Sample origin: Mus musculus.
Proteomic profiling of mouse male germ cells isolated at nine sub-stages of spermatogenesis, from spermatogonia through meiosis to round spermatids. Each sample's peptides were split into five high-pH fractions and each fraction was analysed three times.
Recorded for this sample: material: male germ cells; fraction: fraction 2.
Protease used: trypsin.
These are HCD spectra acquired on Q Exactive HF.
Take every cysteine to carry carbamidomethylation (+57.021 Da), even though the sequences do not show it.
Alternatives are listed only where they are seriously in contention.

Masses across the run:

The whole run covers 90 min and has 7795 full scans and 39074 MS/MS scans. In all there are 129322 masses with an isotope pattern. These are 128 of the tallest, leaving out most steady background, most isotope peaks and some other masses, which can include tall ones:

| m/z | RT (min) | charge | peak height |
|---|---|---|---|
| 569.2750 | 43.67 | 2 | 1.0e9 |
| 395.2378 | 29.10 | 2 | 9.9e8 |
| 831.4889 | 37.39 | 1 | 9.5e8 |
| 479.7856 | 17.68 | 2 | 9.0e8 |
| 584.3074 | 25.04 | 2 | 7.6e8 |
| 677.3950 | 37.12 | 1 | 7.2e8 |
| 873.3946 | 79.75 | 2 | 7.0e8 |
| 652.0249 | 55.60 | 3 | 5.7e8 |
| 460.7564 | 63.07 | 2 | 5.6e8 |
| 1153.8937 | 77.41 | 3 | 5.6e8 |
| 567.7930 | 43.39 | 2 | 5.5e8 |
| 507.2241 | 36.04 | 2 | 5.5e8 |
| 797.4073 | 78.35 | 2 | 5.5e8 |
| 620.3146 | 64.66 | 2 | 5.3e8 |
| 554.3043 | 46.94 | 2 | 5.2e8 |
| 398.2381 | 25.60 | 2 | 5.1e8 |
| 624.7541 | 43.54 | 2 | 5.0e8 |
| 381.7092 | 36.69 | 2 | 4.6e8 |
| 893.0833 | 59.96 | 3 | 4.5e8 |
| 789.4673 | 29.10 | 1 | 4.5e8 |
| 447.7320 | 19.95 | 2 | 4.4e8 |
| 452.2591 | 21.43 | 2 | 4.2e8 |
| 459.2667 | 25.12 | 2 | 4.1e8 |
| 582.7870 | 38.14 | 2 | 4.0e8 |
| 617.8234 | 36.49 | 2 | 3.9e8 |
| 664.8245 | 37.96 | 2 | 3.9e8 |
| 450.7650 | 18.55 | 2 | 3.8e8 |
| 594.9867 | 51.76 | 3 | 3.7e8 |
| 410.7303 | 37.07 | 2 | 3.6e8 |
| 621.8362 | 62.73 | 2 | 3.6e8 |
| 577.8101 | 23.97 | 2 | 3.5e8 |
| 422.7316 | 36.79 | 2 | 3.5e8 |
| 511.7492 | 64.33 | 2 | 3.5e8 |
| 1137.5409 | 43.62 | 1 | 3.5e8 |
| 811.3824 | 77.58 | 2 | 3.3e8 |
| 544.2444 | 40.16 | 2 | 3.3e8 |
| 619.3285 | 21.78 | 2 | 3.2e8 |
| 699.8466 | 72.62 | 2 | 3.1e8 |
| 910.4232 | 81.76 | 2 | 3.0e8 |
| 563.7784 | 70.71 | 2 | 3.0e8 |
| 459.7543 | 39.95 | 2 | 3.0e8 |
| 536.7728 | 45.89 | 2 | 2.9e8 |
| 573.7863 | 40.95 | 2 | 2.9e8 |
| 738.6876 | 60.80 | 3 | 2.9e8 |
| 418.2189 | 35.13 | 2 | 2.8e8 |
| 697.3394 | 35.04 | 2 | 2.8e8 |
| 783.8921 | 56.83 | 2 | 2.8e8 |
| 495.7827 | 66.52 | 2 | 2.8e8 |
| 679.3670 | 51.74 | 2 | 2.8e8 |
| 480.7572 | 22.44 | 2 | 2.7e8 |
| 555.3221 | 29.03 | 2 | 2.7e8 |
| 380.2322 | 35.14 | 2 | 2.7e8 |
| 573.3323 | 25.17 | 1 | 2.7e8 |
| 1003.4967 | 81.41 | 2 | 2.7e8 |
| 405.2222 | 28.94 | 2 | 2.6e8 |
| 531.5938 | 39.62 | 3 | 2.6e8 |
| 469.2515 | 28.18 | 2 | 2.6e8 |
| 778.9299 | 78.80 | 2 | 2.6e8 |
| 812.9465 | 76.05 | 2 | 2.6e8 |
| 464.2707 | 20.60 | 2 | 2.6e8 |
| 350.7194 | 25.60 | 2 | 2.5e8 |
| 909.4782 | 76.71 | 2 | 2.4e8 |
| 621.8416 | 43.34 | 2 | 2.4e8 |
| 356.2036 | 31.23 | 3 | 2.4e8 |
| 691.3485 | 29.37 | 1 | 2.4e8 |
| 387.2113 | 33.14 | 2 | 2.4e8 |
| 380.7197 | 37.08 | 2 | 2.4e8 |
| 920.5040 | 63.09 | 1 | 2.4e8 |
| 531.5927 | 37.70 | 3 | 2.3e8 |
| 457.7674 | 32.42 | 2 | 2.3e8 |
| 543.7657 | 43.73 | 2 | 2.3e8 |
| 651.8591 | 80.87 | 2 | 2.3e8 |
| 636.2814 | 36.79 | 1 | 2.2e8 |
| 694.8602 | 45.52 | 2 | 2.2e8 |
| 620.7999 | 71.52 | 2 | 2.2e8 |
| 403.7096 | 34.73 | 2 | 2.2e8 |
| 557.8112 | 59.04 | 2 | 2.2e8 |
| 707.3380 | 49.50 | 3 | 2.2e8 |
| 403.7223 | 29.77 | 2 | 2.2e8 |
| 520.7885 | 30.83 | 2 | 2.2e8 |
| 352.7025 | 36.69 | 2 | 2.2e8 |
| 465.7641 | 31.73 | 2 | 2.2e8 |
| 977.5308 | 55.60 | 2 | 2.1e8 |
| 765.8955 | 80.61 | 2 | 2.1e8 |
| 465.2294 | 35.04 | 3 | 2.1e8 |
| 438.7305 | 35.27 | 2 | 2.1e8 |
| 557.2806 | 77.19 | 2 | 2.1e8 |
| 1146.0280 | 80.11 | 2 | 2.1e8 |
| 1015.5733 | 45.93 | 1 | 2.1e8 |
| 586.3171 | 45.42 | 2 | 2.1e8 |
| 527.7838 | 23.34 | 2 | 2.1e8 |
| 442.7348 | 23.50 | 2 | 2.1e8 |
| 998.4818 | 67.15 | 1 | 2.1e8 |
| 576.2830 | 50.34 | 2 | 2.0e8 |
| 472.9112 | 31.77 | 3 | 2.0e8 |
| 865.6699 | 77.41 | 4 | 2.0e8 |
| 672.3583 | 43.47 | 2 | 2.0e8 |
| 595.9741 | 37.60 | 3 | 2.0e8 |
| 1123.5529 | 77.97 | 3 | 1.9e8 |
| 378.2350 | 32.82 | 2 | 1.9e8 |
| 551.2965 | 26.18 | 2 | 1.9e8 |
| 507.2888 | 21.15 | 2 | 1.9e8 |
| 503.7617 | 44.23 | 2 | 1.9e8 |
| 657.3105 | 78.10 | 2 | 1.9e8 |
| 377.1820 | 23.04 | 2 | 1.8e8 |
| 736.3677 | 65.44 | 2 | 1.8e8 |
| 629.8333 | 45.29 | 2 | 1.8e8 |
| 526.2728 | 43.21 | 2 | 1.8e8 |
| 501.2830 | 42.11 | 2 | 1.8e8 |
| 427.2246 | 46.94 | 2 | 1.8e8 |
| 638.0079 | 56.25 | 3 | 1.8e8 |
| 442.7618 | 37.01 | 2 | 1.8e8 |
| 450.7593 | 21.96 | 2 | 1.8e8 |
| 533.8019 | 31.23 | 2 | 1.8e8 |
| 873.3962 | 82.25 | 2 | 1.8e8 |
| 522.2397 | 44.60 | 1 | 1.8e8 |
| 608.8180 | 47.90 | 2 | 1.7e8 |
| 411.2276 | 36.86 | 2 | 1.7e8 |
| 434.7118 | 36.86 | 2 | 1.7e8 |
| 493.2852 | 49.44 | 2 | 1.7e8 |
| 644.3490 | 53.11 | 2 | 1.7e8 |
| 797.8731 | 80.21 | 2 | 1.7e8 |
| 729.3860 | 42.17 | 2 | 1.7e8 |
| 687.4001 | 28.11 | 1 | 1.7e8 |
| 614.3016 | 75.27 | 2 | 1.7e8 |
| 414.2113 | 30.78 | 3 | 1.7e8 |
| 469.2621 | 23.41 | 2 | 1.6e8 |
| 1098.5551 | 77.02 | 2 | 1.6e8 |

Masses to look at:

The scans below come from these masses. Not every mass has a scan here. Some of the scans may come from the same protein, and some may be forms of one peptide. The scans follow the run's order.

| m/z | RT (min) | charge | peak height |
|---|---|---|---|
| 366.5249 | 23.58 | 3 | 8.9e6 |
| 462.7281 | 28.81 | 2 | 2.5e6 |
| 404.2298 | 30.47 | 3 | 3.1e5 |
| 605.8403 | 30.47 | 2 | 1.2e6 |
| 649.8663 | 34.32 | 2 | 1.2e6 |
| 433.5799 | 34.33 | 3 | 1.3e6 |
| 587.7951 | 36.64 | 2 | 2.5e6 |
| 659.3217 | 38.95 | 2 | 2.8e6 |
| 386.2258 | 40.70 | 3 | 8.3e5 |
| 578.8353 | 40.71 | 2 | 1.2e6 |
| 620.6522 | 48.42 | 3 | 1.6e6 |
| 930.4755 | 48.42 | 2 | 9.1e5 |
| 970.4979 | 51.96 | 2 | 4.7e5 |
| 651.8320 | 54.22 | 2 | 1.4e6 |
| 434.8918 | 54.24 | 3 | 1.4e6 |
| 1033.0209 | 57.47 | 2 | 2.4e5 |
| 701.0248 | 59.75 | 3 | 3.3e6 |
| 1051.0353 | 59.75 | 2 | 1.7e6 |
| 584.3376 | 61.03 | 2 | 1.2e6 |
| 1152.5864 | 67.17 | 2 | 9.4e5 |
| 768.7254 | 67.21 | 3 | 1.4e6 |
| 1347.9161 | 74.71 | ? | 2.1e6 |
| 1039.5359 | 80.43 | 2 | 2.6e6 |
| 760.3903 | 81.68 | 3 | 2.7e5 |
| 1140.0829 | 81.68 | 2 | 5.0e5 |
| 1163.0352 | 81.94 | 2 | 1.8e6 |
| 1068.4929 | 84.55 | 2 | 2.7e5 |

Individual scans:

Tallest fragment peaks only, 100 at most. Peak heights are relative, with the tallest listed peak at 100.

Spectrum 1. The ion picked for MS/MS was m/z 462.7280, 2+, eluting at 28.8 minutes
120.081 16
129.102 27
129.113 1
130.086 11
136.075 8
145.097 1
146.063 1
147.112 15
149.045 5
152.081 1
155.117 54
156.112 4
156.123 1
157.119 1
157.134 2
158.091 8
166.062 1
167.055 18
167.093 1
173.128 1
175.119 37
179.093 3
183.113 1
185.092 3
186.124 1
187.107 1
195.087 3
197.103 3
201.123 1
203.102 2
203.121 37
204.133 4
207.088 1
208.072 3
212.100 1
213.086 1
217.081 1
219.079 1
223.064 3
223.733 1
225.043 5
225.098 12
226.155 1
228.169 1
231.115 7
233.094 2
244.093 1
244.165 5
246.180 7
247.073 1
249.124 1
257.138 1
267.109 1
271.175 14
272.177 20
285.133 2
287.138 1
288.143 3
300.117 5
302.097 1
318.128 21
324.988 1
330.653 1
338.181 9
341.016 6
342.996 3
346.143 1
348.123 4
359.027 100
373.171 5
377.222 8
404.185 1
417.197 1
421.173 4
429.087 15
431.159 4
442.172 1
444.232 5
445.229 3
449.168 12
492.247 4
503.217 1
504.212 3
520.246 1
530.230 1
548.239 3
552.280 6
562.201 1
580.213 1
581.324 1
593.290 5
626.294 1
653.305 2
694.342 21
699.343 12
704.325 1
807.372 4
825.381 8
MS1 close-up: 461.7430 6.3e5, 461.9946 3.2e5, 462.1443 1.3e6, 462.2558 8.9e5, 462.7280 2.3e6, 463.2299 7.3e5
Labelled peaks:
y1-H2O+ 129.10
y1-NH3+ 130.09
y1+ 147.11
a2+ 203.12
y2-H2O+ 228.17
b2+ 231.12
y2+ 246.18
y5-H2O++ 288.14
int(TTD-H2O) 300.12
int(TTD) 318.13
int(DMV) 346.14
int(TDM) 348.12
y3+ 377.22
y7-H2O++ 404.19
int(MTTD) 449.17
y4+ 492.25
b5-H2O+ 530.23
b5+ 548.24
y5+ 593.29
y6+ 694.34
y7-H2O+ 807.37
y7+ 825.38
Possible identities:
1) VMTTDMVK | 99%

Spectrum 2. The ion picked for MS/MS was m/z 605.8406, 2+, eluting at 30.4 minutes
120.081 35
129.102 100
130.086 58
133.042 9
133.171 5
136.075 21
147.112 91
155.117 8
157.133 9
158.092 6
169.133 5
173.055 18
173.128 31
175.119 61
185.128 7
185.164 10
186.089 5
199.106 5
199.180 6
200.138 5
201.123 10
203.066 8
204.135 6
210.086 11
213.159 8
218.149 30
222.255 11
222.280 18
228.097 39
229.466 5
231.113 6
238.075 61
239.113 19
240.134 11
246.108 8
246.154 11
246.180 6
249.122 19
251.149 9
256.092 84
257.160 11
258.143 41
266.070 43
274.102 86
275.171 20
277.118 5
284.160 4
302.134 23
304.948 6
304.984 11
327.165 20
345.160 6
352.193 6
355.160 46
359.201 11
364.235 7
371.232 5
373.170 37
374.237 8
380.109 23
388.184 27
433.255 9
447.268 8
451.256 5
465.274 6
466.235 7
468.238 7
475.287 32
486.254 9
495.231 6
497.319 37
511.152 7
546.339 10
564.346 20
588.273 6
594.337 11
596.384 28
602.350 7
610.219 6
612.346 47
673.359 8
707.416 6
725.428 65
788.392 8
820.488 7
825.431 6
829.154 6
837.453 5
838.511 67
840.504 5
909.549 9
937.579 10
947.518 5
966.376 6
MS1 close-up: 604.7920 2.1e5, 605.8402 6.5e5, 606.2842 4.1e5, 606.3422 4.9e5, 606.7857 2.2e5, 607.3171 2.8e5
Labelled peaks:
y1-H2O+ 129.10
y1-NH3+ 130.09
y1+ 147.11
b2+ 173.06
int(TV-CO) 173.13
int(VI-CO) 185.16
int(TV) 201.12
int(VI) 213.16
int(HT) 239.11
a3+ 246.11
int(IH) 251.15
b3-H2O+ 256.09
y2-H2O+ 257.16
y2-NH3+ 258.14
b3+ 274.10
y2+ 275.17
b4-H2O+ 355.16
int(IIH) 364.24
b4+ 373.17
y3+ 374.24
int(HTVQ) 466.24
y4+ 475.29
b5+ 486.25
y5-H2O+ 594.34
y5+ 612.35
y6-H2O+ 707.42
y6+ 725.43
y7+ 838.51
y8+ 937.58
Possible identities:
1) DGTVIIHTVQK | 99%

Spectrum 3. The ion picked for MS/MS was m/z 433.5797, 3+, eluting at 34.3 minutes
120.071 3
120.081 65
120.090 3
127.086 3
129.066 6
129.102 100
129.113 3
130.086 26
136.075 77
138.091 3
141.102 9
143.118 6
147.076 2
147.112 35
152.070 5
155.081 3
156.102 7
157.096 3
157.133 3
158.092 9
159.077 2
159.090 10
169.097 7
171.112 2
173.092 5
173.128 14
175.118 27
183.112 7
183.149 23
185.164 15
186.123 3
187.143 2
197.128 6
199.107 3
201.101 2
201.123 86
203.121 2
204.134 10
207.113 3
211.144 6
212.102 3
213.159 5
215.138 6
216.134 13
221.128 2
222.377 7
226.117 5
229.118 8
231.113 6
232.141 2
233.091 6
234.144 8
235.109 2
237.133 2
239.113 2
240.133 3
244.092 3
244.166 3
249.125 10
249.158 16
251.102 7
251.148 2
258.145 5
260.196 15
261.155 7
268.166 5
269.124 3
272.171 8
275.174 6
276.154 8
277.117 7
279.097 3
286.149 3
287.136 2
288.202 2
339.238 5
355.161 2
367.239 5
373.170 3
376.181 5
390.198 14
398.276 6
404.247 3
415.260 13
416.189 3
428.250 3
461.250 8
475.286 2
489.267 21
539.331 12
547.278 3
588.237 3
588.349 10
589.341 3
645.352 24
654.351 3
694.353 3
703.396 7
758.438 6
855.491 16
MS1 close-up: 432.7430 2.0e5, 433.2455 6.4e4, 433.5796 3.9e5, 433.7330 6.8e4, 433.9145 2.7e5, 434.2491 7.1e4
Labelled peaks:
y1-H2O+ 129.10
y1-NH3+ 130.09
y1+ 147.11
a2+ 201.12
b2+ 229.12
y2-H2O+ 258.15
int(PIG) 268.17
y2+ 276.15
int(KPI) 339.24
y3-NH3+ 373.17
y3+ 390.20
y8++ 428.25
y4+ 489.27
y6+ 645.35
y7+ 758.44
y8+ 855.49
Possible identities:
1) DLSKPIGVVNEK | 99%

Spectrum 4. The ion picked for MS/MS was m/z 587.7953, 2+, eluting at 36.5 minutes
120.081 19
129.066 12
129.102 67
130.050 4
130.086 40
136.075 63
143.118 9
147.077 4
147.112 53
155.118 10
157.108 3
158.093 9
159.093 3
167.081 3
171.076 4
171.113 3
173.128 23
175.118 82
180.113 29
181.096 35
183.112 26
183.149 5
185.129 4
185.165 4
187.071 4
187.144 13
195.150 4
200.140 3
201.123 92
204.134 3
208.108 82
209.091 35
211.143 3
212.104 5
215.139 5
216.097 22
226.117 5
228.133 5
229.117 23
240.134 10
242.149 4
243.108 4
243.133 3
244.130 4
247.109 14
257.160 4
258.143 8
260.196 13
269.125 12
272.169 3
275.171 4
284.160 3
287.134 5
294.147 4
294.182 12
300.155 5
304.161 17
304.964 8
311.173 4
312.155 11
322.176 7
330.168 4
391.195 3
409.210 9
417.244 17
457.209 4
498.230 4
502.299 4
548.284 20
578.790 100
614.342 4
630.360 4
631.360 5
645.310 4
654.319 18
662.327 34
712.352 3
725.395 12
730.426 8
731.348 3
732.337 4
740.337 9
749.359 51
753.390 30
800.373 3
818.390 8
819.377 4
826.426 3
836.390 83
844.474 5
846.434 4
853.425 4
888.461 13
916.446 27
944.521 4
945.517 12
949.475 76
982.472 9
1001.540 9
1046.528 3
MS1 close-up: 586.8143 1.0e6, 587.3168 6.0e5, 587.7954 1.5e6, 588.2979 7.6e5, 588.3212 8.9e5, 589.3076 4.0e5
Labelled peaks:
y1-H2O+ 157.11
y1-NH3+ 158.09
int(LS-CO) 173.13
y1+ 175.12
int(LS-H2O) 183.11
int(PL-CO) 183.15
int(LS) 201.12
b2-H2O+ 208.11
b2-NH3+ 209.09
int(PL) 211.14
int(IE-CO) 215.14
b2+ 226.12
int(IE) 243.13
y2-NH3+ 287.13
y2+ 304.16
b3-NH3+ 322.18
b4-NH3+ 409.21
y3+ 417.24
y4+ 548.28
parent-H2O++ 578.79
y5+ 662.33
y6-H2O+ 731.35
y6-NH3+ 732.34
b7-H2O+ 740.34
y6+ 749.36
y7+ 836.39
b8-H2O+ 853.43
y8+ 949.48
b9-H2O+ 982.47
y9+ 1046.53
Possible identities:
1) QPLSSNMIER | 99%

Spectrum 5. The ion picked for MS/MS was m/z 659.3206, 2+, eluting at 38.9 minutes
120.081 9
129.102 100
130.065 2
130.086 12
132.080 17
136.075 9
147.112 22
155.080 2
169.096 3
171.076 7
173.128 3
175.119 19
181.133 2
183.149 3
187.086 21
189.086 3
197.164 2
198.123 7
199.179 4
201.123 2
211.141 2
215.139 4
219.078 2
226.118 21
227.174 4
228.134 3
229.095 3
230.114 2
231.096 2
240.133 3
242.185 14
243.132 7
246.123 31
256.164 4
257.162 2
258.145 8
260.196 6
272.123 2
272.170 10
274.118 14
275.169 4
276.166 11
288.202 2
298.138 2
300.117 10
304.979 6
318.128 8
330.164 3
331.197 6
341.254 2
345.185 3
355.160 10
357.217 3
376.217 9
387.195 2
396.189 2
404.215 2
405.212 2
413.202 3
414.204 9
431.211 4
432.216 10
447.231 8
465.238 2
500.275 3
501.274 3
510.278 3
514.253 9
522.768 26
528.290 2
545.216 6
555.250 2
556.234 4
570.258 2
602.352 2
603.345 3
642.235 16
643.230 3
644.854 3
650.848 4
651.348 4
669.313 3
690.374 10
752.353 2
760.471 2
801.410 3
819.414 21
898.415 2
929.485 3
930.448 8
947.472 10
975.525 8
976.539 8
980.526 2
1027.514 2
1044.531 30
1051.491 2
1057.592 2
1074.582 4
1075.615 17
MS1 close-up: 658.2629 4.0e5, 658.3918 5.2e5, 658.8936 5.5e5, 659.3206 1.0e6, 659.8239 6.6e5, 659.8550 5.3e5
Labelled peaks:
y1-H2O+ 129.10
y1-NH3+ 130.09
y1+ 147.11
a2+ 246.12
y2-H2O+ 257.16
y2-NH3+ 258.15
b2+ 274.12
y2+ 275.17
int(PQE) 355.16
y3+ 376.22
y8-H2O++ 465.24
y9-NH3++ 514.25
y9++ 522.77
int(PQESN) 556.23
y5+ 603.35
int(PQESNL) 669.31
y6+ 690.37
y7-H2O+ 801.41
y7+ 819.41
y8-NH3+ 930.45
y8+ 947.47
y9-NH3+ 1027.51
y9+ 1044.53
Possible identities:
1) SWPQESNLTQK | 99%

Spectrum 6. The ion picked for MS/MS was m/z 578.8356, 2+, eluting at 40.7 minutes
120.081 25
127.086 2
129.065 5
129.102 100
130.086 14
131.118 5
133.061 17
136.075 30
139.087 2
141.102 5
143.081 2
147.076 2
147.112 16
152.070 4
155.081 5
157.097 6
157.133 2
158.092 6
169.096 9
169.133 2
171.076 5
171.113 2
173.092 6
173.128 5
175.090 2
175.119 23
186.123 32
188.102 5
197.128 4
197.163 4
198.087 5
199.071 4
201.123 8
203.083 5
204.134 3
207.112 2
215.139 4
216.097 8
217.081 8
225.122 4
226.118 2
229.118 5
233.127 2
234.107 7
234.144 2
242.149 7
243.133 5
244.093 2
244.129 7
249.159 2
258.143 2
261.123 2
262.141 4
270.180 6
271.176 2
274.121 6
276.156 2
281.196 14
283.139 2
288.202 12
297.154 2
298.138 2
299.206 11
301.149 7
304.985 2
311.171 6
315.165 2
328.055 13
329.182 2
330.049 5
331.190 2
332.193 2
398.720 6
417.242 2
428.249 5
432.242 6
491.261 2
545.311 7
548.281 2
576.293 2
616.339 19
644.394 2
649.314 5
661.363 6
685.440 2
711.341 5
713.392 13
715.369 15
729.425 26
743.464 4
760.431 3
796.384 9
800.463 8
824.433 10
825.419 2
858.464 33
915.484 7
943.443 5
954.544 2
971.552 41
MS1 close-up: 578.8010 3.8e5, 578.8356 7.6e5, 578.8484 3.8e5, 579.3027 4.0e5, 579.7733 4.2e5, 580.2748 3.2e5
Labelled peaks:
y1-NH3+ 158.09
b2-NH3+ 169.10
y1+ 175.12
b2+ 186.12
y2-NH3+ 271.18
b3-H2O+ 281.20
y2+ 288.20
b3+ 299.21
y3+ 417.24
b4+ 428.25
y5+ 616.34
y6+ 729.43
y7+ 858.46
y8+ 971.55
Possible identities:
1) GKLELAQELR | 99%
Probably mixed in: GKDIVVLGVEK [z=2] - y1+ 147.11, y2+ 276.16, b3+ 301.15, y4+ 432.24, y6+ 644.39, y7+ 743.46

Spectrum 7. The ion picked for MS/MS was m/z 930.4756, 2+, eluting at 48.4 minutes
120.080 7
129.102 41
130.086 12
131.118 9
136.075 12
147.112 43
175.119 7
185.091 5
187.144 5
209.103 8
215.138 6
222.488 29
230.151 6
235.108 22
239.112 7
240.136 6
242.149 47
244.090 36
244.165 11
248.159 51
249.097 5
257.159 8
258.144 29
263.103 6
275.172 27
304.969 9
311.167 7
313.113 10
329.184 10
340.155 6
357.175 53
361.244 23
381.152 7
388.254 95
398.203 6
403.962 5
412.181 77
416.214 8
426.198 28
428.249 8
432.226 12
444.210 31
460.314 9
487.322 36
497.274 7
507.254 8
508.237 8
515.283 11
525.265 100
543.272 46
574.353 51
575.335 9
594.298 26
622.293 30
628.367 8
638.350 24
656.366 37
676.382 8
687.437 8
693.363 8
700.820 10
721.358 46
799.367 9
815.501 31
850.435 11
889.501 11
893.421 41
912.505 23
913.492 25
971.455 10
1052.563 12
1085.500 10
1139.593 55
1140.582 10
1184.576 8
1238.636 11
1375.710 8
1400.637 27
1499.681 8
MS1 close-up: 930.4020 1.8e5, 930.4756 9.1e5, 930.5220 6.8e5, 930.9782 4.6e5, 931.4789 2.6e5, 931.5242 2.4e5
Labelled peaks:
y1-H2O+ 129.10
y1-NH3+ 130.09
Y immonium 136.08
y1+ 147.11
y2-H2O+ 230.15
b2+ 242.15
y2+ 248.16
int(GVT) 258.14
a3+ 329.18
b3-NH3+ 340.16
b3+ 357.18
y3+ 361.24
int(DQH) 381.15
y4+ 460.31
y5+ 575.34
a5+ 594.30
b5+ 622.29
y6+ 676.38
a6+ 693.36
b13++ 700.82
b6+ 721.36
y9+ 889.50
b8+ 971.46
y10+ 1052.56
b10+ 1085.50
y11+ 1139.59
b11+ 1184.58
y13+ 1375.71
b13+ 1400.64
Possible identities:
1) LQDQHVSYGGVTDVITK | 99%

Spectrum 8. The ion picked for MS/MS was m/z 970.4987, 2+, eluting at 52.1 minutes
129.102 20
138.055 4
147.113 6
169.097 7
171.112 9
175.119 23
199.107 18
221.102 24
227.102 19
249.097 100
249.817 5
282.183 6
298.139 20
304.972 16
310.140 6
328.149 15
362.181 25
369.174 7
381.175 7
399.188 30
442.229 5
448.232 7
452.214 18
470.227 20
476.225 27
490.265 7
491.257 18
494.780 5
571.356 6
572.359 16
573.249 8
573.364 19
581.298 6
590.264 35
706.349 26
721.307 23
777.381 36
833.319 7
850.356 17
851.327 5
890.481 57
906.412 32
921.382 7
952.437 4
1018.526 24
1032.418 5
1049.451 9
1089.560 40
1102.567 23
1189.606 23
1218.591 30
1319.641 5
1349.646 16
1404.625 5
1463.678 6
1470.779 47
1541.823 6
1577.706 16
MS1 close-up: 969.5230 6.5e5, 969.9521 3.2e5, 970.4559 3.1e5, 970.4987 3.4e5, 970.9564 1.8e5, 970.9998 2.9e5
Labelled peaks:
y1-H2O+ 129.10
y1+ 147.11
a2+ 171.11
b2+ 199.11
int(PAL) 282.18
int(PEA) 298.14
b3-H2O+ 310.14
b3+ 328.15
int(PEAA) 369.17
b4-H2O+ 381.18
b4+ 399.19
a5+ 442.23
b5-H2O+ 452.21
b5+ 470.23
y4+ 490.27
y8+ 890.48
y10+ 1102.57
y11+ 1189.61
y14+ 1470.78
y15+ 1541.82
Possible identities:
1) TPEAAPALSPDTLSVSQQK | 99%

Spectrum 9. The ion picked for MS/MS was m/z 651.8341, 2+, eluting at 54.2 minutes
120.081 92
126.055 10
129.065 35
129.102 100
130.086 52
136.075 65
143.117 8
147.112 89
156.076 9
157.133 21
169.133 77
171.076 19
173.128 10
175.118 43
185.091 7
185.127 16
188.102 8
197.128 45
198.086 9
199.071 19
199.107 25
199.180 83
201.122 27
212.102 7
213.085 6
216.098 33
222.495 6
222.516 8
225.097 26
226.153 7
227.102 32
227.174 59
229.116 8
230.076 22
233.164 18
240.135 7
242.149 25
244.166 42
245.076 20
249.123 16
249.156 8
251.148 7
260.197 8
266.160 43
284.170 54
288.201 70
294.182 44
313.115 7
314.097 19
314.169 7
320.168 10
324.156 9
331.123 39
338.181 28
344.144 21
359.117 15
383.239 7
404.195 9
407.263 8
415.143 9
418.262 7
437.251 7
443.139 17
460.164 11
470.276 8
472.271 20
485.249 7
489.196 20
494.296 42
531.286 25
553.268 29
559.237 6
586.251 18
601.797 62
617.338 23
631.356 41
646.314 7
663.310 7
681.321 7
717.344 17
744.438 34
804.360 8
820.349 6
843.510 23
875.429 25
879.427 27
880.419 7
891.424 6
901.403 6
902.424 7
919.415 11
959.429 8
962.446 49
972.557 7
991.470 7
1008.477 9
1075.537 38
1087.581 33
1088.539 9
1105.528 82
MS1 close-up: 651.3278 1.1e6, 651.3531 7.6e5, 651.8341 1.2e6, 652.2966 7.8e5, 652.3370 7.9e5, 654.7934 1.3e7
Labelled peaks:
F immonium 120.08
y1-H2O+ 129.10
y1-NH3+ 130.09
y1+ 147.11
a2+ 188.10
b2-H2O+ 198.09
b2-NH3+ 199.07
b2+ 216.10
y2+ 294.18
b3-H2O+ 313.12
b3-NH3+ 314.10
b3+ 331.12
int(IHS) 338.18
int(DEV) 344.14
int(NDE) 359.12
y3+ 407.26
int(VIHS) 437.25
b4-NH3+ 443.14
b4+ 460.16
int(HSIF) 485.25
y4+ 494.30
b5+ 559.24
y5+ 631.36
y6+ 744.44
y7+ 843.51
y8+ 972.56
b9-H2O+ 991.47
y9+ 1087.58
Possible identities:
1) TNDEVIHSIFK | 99%

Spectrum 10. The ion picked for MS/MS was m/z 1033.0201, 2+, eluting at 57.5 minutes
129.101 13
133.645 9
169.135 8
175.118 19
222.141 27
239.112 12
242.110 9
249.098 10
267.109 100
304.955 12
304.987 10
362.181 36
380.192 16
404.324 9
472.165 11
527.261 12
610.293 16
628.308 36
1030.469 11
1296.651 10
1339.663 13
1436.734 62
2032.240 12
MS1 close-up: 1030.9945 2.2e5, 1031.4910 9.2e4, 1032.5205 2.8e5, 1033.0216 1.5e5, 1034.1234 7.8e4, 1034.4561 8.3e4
Labelled peaks:
y1-H2O+ 129.10
a2+ 239.11
b2-H2O+ 249.10
b2+ 267.11
b3-H2O+ 362.18
b3+ 380.19
b4+ 527.26
b5-H2O+ 610.29
b5+ 628.31
y10+ 1030.47
y14+ 1436.73
Possible identities:
1) HELFTPPVIGSHLEESGSK isolated at M+1 | 90%

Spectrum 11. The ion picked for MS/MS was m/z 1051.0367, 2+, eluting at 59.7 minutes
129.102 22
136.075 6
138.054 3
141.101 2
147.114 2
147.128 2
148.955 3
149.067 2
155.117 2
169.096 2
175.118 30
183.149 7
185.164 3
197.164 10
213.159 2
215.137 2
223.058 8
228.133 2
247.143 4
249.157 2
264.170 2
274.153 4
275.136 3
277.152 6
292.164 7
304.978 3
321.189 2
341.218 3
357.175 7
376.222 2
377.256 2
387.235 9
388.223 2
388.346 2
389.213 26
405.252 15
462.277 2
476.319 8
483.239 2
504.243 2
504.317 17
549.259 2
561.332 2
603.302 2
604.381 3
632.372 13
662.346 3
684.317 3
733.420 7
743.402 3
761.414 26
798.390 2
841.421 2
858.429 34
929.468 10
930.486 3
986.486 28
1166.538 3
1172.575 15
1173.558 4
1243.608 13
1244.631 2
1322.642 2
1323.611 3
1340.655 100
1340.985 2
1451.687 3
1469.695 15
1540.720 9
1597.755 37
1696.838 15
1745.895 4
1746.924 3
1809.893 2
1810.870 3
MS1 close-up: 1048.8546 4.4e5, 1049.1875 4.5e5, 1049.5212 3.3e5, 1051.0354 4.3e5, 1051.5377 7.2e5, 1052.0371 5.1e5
Labelled peaks:
Y immonium 136.08
int(PA-CO) 141.10
int(PA) 169.10
y1+ 175.12
int(LV-CO) 185.16
int(LV) 213.16
int(VGA) 228.13
int(YL-CO) 249.16
a2+ 264.17
b2-H2O+ 274.15
b2-NH3+ 275.14
int(YL) 277.15
b2+ 292.16
int(LVGA) 341.22
int(VGAE) 357.18
int(YLV) 376.22
a3+ 377.26
b3-H2O+ 387.24
b3-NH3+ 388.22
y3+ 389.21
b3+ 405.25
a4+ 476.32
y4+ 504.24
b4+ 504.32
b5+ 561.33
y5+ 603.30
a6+ 604.38
b6+ 632.37
b13-NH3++ 662.35
a7+ 733.42
b7-H2O+ 743.40
b7+ 761.41
y8-NH3+ 841.42
y8+ 858.43
y9+ 929.47
y10+ 986.49
y11+ 1172.58
y12+ 1243.61
y13-H2O+ 1322.64
y13-NH3+ 1323.61
y13+ 1340.66
y14-H2O+ 1451.69
y14+ 1469.70
y15+ 1540.72
y16+ 1597.76
y17+ 1696.84
y18+ 1809.89
Possible identities:
1) KYLVGAEPAWGAPGTVDVDR | 99%

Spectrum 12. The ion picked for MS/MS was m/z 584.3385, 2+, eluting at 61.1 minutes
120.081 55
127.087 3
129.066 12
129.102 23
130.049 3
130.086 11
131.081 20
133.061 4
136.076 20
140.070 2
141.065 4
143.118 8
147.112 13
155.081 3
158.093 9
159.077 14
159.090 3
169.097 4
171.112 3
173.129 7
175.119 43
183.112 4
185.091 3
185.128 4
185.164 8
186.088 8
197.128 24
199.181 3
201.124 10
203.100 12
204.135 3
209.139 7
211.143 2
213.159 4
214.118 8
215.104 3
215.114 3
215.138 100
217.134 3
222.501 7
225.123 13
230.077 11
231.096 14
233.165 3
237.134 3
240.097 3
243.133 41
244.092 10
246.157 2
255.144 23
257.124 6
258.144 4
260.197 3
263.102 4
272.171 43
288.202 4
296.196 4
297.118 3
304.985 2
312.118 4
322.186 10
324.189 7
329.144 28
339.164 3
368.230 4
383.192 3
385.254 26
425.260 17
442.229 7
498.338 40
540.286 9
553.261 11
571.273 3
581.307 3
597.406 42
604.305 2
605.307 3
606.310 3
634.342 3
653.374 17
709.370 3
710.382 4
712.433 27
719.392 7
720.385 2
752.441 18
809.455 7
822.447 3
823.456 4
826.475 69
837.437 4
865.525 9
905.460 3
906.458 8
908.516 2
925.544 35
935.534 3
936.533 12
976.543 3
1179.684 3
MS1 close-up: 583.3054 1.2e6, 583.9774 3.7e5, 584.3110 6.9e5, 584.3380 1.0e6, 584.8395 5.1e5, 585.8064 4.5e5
Labelled peaks:
y1-NH3+ 158.09
y1+ 175.12
int(LV-CO) 185.16
int(LP) 211.14
int(LV) 213.16
int(VN) 214.12
int(DV) 215.10
a2+ 215.14
b2-H2O+ 225.12
int(ND) 230.08
b2+ 243.13
y2-NH3+ 255.14
y2+ 272.17
b3-H2O+ 324.19
int(VND) 329.14
y3-NH3+ 368.23
y3+ 385.25
int(LVND) 442.23
y4+ 498.34
b5-H2O+ 553.26
b5+ 571.27
y5+ 597.41
y6+ 712.43
y7-NH3+ 809.46
y7+ 826.48
y8-NH3+ 908.52
y8+ 925.54
Possible identities:
1) ELVNDVILPR | 99%

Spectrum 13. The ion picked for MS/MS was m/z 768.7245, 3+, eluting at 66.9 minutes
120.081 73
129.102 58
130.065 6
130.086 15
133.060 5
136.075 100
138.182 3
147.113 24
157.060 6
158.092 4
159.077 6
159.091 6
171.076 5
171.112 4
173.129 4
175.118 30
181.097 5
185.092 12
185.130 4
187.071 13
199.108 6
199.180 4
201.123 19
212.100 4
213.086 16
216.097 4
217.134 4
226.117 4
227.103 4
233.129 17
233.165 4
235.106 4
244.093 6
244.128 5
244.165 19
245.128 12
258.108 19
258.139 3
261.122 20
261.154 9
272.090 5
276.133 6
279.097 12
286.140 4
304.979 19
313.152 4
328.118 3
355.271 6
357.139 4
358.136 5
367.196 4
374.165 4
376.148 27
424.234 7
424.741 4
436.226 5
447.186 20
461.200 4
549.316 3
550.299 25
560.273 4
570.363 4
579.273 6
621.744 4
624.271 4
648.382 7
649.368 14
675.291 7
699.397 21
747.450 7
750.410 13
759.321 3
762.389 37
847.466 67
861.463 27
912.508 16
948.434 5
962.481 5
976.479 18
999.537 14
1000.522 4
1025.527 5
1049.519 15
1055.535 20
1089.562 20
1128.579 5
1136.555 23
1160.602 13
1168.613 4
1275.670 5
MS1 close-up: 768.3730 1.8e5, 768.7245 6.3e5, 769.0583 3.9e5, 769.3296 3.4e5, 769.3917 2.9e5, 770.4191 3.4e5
Labelled peaks:
F immonium 120.08
y1-NH3+ 158.09
y1+ 175.12
int(N[+0.9840]GI) 286.14
b3+ 355.27
int(PSN[+0.9840]G) 357.14
y6-NH3++ 367.20
y7++ 424.23
y4+ 550.30
y10-NH3++ 560.27
b5+ 570.36
y5+ 649.37
b6+ 699.40
y6+ 750.41
y7+ 847.47
y8+ 962.48
y9+ 1049.52
b10+ 1055.54
y10+ 1136.56
b11+ 1168.61
Possible identities:
1) KLLSQEPSN[+0.9840]GISSDPTVFLDR | 90%

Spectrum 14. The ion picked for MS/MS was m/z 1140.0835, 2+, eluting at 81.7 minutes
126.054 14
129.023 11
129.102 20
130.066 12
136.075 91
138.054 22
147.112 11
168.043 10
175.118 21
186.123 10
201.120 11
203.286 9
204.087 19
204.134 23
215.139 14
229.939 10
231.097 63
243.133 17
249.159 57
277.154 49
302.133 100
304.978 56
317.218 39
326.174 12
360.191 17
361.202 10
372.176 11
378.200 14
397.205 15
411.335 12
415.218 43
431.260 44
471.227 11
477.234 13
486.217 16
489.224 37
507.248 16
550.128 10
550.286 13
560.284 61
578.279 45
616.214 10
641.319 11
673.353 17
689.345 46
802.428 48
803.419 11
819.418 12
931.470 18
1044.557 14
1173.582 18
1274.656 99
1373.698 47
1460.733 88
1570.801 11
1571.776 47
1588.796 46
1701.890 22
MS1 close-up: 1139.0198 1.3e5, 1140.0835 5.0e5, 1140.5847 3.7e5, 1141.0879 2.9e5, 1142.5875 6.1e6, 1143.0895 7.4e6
Labelled peaks:
y1-H2O+ 129.10
Y immonium 136.08
y1+ 147.11
y2-H2O+ 186.12
y2+ 204.13
int(LT) 215.14
int(TE) 231.10
int(EL) 243.13
a2+ 249.16
b2+ 277.15
int(TEA) 302.13
y3+ 317.22
b3-H2O+ 360.19
int(ELE) 372.18
b3+ 378.20
int(LTEA) 415.22
y4+ 431.26
int(LEEN) 486.22
b4+ 507.25
a5+ 550.29
b5+ 578.28
b6-H2O+ 673.35
y6+ 689.35
y7+ 802.43
b7+ 819.42
y8+ 931.47
y9+ 1044.56
y10+ 1173.58
y11+ 1274.66
y12+ 1373.70
y13+ 1460.73
y14-H2O+ 1570.80
y14-NH3+ 1571.78
y14+ 1588.80
y15+ 1701.89
Possible identities:
1) YLTEALQSVTELELEENLGK | 99%

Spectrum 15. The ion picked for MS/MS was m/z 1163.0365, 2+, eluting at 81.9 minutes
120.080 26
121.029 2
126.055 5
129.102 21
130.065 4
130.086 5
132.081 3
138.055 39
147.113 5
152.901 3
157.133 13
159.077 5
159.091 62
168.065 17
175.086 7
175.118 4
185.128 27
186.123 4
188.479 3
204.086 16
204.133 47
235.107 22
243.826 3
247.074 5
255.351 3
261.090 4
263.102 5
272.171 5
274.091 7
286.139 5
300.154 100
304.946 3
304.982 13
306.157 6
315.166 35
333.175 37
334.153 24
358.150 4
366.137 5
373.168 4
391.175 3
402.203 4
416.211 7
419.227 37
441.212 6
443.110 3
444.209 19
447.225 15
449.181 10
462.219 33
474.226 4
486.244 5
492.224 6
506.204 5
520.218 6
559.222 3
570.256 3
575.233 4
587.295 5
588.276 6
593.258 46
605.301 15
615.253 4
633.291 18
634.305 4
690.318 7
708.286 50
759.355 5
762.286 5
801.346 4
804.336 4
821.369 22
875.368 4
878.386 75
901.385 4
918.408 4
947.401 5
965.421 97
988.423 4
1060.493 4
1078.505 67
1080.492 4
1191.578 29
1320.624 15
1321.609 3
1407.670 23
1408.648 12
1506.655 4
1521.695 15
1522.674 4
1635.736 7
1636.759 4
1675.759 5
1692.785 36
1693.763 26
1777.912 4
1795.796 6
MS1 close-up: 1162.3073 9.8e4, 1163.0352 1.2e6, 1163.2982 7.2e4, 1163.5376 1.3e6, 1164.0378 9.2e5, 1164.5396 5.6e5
Labelled peaks:
F immonium 120.08
y1-H2O+ 129.10
y1-NH3+ 130.09
y1+ 147.11
a2+ 157.13
W immonium 159.09
b2+ 185.13
y2-H2O+ 186.12
y2+ 204.13
int(DF-CO) 235.11
int(DM) 247.07
int(ME) 261.09
int(DF) 263.10
int(GLD) 286.14
b3+ 300.15
int(FW-CO) 306.16
y3-H2O+ 315.17
y3+ 333.18
int(FW) 334.15
int(WGN) 358.15
int(SGLD) 373.17
int(FWG) 391.18
a4+ 419.23
y4-H2O+ 444.21
b4+ 447.23
int(DFW) 449.18
y4+ 462.22
int(DFWG) 506.20
int(ADFW) 520.22
y11-H2O++ 587.30
y5+ 593.26
b6+ 690.32
y6+ 708.29
y7-NH3+ 804.34
y7+ 821.37
y8+ 878.39
b8-NH3+ 901.39
b8+ 918.41
y9-H2O+ 947.40
y9+ 965.42
b9-NH3+ 988.42
y10-H2O+ 1060.49
y10+ 1078.51
y11+ 1191.58
y12+ 1320.62
y13+ 1407.67
y14+ 1521.70
y15+ 1635.74
y16-NH3+ 1675.76
y16+ 1692.79
Possible identities:
1) LADFWGNNSEILSGLDMEEGK | 99%

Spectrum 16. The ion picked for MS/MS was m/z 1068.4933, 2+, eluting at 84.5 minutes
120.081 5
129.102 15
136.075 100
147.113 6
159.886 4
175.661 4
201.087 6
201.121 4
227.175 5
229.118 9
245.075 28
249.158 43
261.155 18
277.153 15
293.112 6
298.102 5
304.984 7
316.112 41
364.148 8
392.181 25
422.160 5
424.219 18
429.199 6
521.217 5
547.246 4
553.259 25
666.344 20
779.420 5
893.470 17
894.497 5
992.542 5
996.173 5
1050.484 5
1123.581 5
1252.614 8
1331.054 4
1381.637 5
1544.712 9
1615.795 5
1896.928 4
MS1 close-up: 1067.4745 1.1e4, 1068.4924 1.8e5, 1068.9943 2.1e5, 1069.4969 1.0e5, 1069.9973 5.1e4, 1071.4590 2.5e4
Labelled peaks:
y1-H2O+ 129.10
Y immonium 136.08
y1+ 147.11
int(EA) 201.09
int(LD-CO) 201.12
int(II) 227.18
int(LD) 229.12
int(DE) 245.08
a2+ 249.16
y2+ 261.16
b2+ 277.15
int(YE) 293.11
int(DEA-H2O) 298.10
int(DEA) 316.11
int(EAY) 364.15
b3+ 392.18
y3+ 424.22
int(LDEA) 429.20
b4+ 521.22
y4+ 553.26
y5+ 666.34
y6+ 779.42
y7+ 893.47
y8+ 992.54
y9+ 1123.58
y10+ 1252.61
y12+ 1544.71
Possible identities:
1) YLDEAYEEMVNIIEYNK | 99%

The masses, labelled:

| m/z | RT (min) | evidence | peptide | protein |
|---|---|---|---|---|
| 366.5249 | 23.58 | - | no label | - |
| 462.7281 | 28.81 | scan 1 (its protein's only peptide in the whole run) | VMTTDMVK | Shcbp1l (rests on one peptide) |
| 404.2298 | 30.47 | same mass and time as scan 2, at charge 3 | DGTVIIHTVQK | Nbeal1 |
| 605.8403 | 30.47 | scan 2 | DGTVIIHTVQK | Nbeal1 |
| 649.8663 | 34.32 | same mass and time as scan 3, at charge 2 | DLSKPIGVVNEK | Nbeal1 |
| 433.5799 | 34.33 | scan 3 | DLSKPIGVVNEK | Nbeal1 |
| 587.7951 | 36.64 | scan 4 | QPLSSNMIER | Pole2 |
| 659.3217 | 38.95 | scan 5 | SWPQESNLTQK | Ncapd3 |
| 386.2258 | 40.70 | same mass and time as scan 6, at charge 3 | GKLELAQELR | Cul7 |
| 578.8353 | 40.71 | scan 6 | GKLELAQELR | Cul7 |
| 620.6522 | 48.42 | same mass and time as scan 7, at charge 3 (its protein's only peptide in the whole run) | LQDQHVSYGGVTDVITK | Slc25a32 (rests on one peptide) |
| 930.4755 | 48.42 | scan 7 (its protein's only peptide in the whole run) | LQDQHVSYGGVTDVITK | Slc25a32 (rests on one peptide) |
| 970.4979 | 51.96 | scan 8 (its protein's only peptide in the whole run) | TPEAAPALSPDTLSVSQQK | Tango6 (rests on one peptide) |
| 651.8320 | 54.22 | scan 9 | TNDEVIHSIFK | Tnpo3 |
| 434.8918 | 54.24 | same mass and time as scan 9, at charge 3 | TNDEVIHSIFK | Tnpo3 |
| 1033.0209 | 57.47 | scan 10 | HELFTPPVIGSHLEESGSK isolated at M+1 | Pole2 |
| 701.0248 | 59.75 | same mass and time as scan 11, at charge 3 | KYLVGAEPAWGAPGTVDVDR | Pmpca |
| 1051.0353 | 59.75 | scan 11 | KYLVGAEPAWGAPGTVDVDR | Pmpca |
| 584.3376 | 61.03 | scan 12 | ELVNDVILPR | Nbeal1 |
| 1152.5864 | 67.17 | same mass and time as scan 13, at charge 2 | KLLSQEPSN[+0.9840]GISSDPTVFLDR | Tnpo3 |
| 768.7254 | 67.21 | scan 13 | KLLSQEPSN[+0.9840]GISSDPTVFLDR | Tnpo3 |
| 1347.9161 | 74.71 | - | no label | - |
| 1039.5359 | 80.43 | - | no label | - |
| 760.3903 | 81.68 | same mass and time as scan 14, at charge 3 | YLTEALQSVTELELEENLGK | Pole2 |
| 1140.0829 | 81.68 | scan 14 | YLTEALQSVTELELEENLGK | Pole2 |
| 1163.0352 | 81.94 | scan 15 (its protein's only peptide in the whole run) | LADFWGNNSEILSGLDMEEGK | Tango2 (rests on one peptide) |
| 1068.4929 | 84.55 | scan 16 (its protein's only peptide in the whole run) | YLDEAYEEMVNIIEYNK | Mtmr9 (rests on one peptide) |

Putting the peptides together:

- Scans 2, 3 and 12: 3 peptides of Neurobeachin like 1 (Nbeal1, E9PYP2). These scans cover residues 2054-2065, 2175-2184 and 2507-2517 of its 2688 residues.
- Scans 4, 10 and 14: 3 peptides of DNA polymerase epsilon subunit 2 (Pole2, O54956). These scans cover residues 28-47, 55-64 and 144-162 of its 527 residues.
- Scans 9 and 13: 2 peptides of Transportin-3 (Tnpo3, Q6P2B1). These scans cover residues 356-366 and 594-614 of its 923 residues.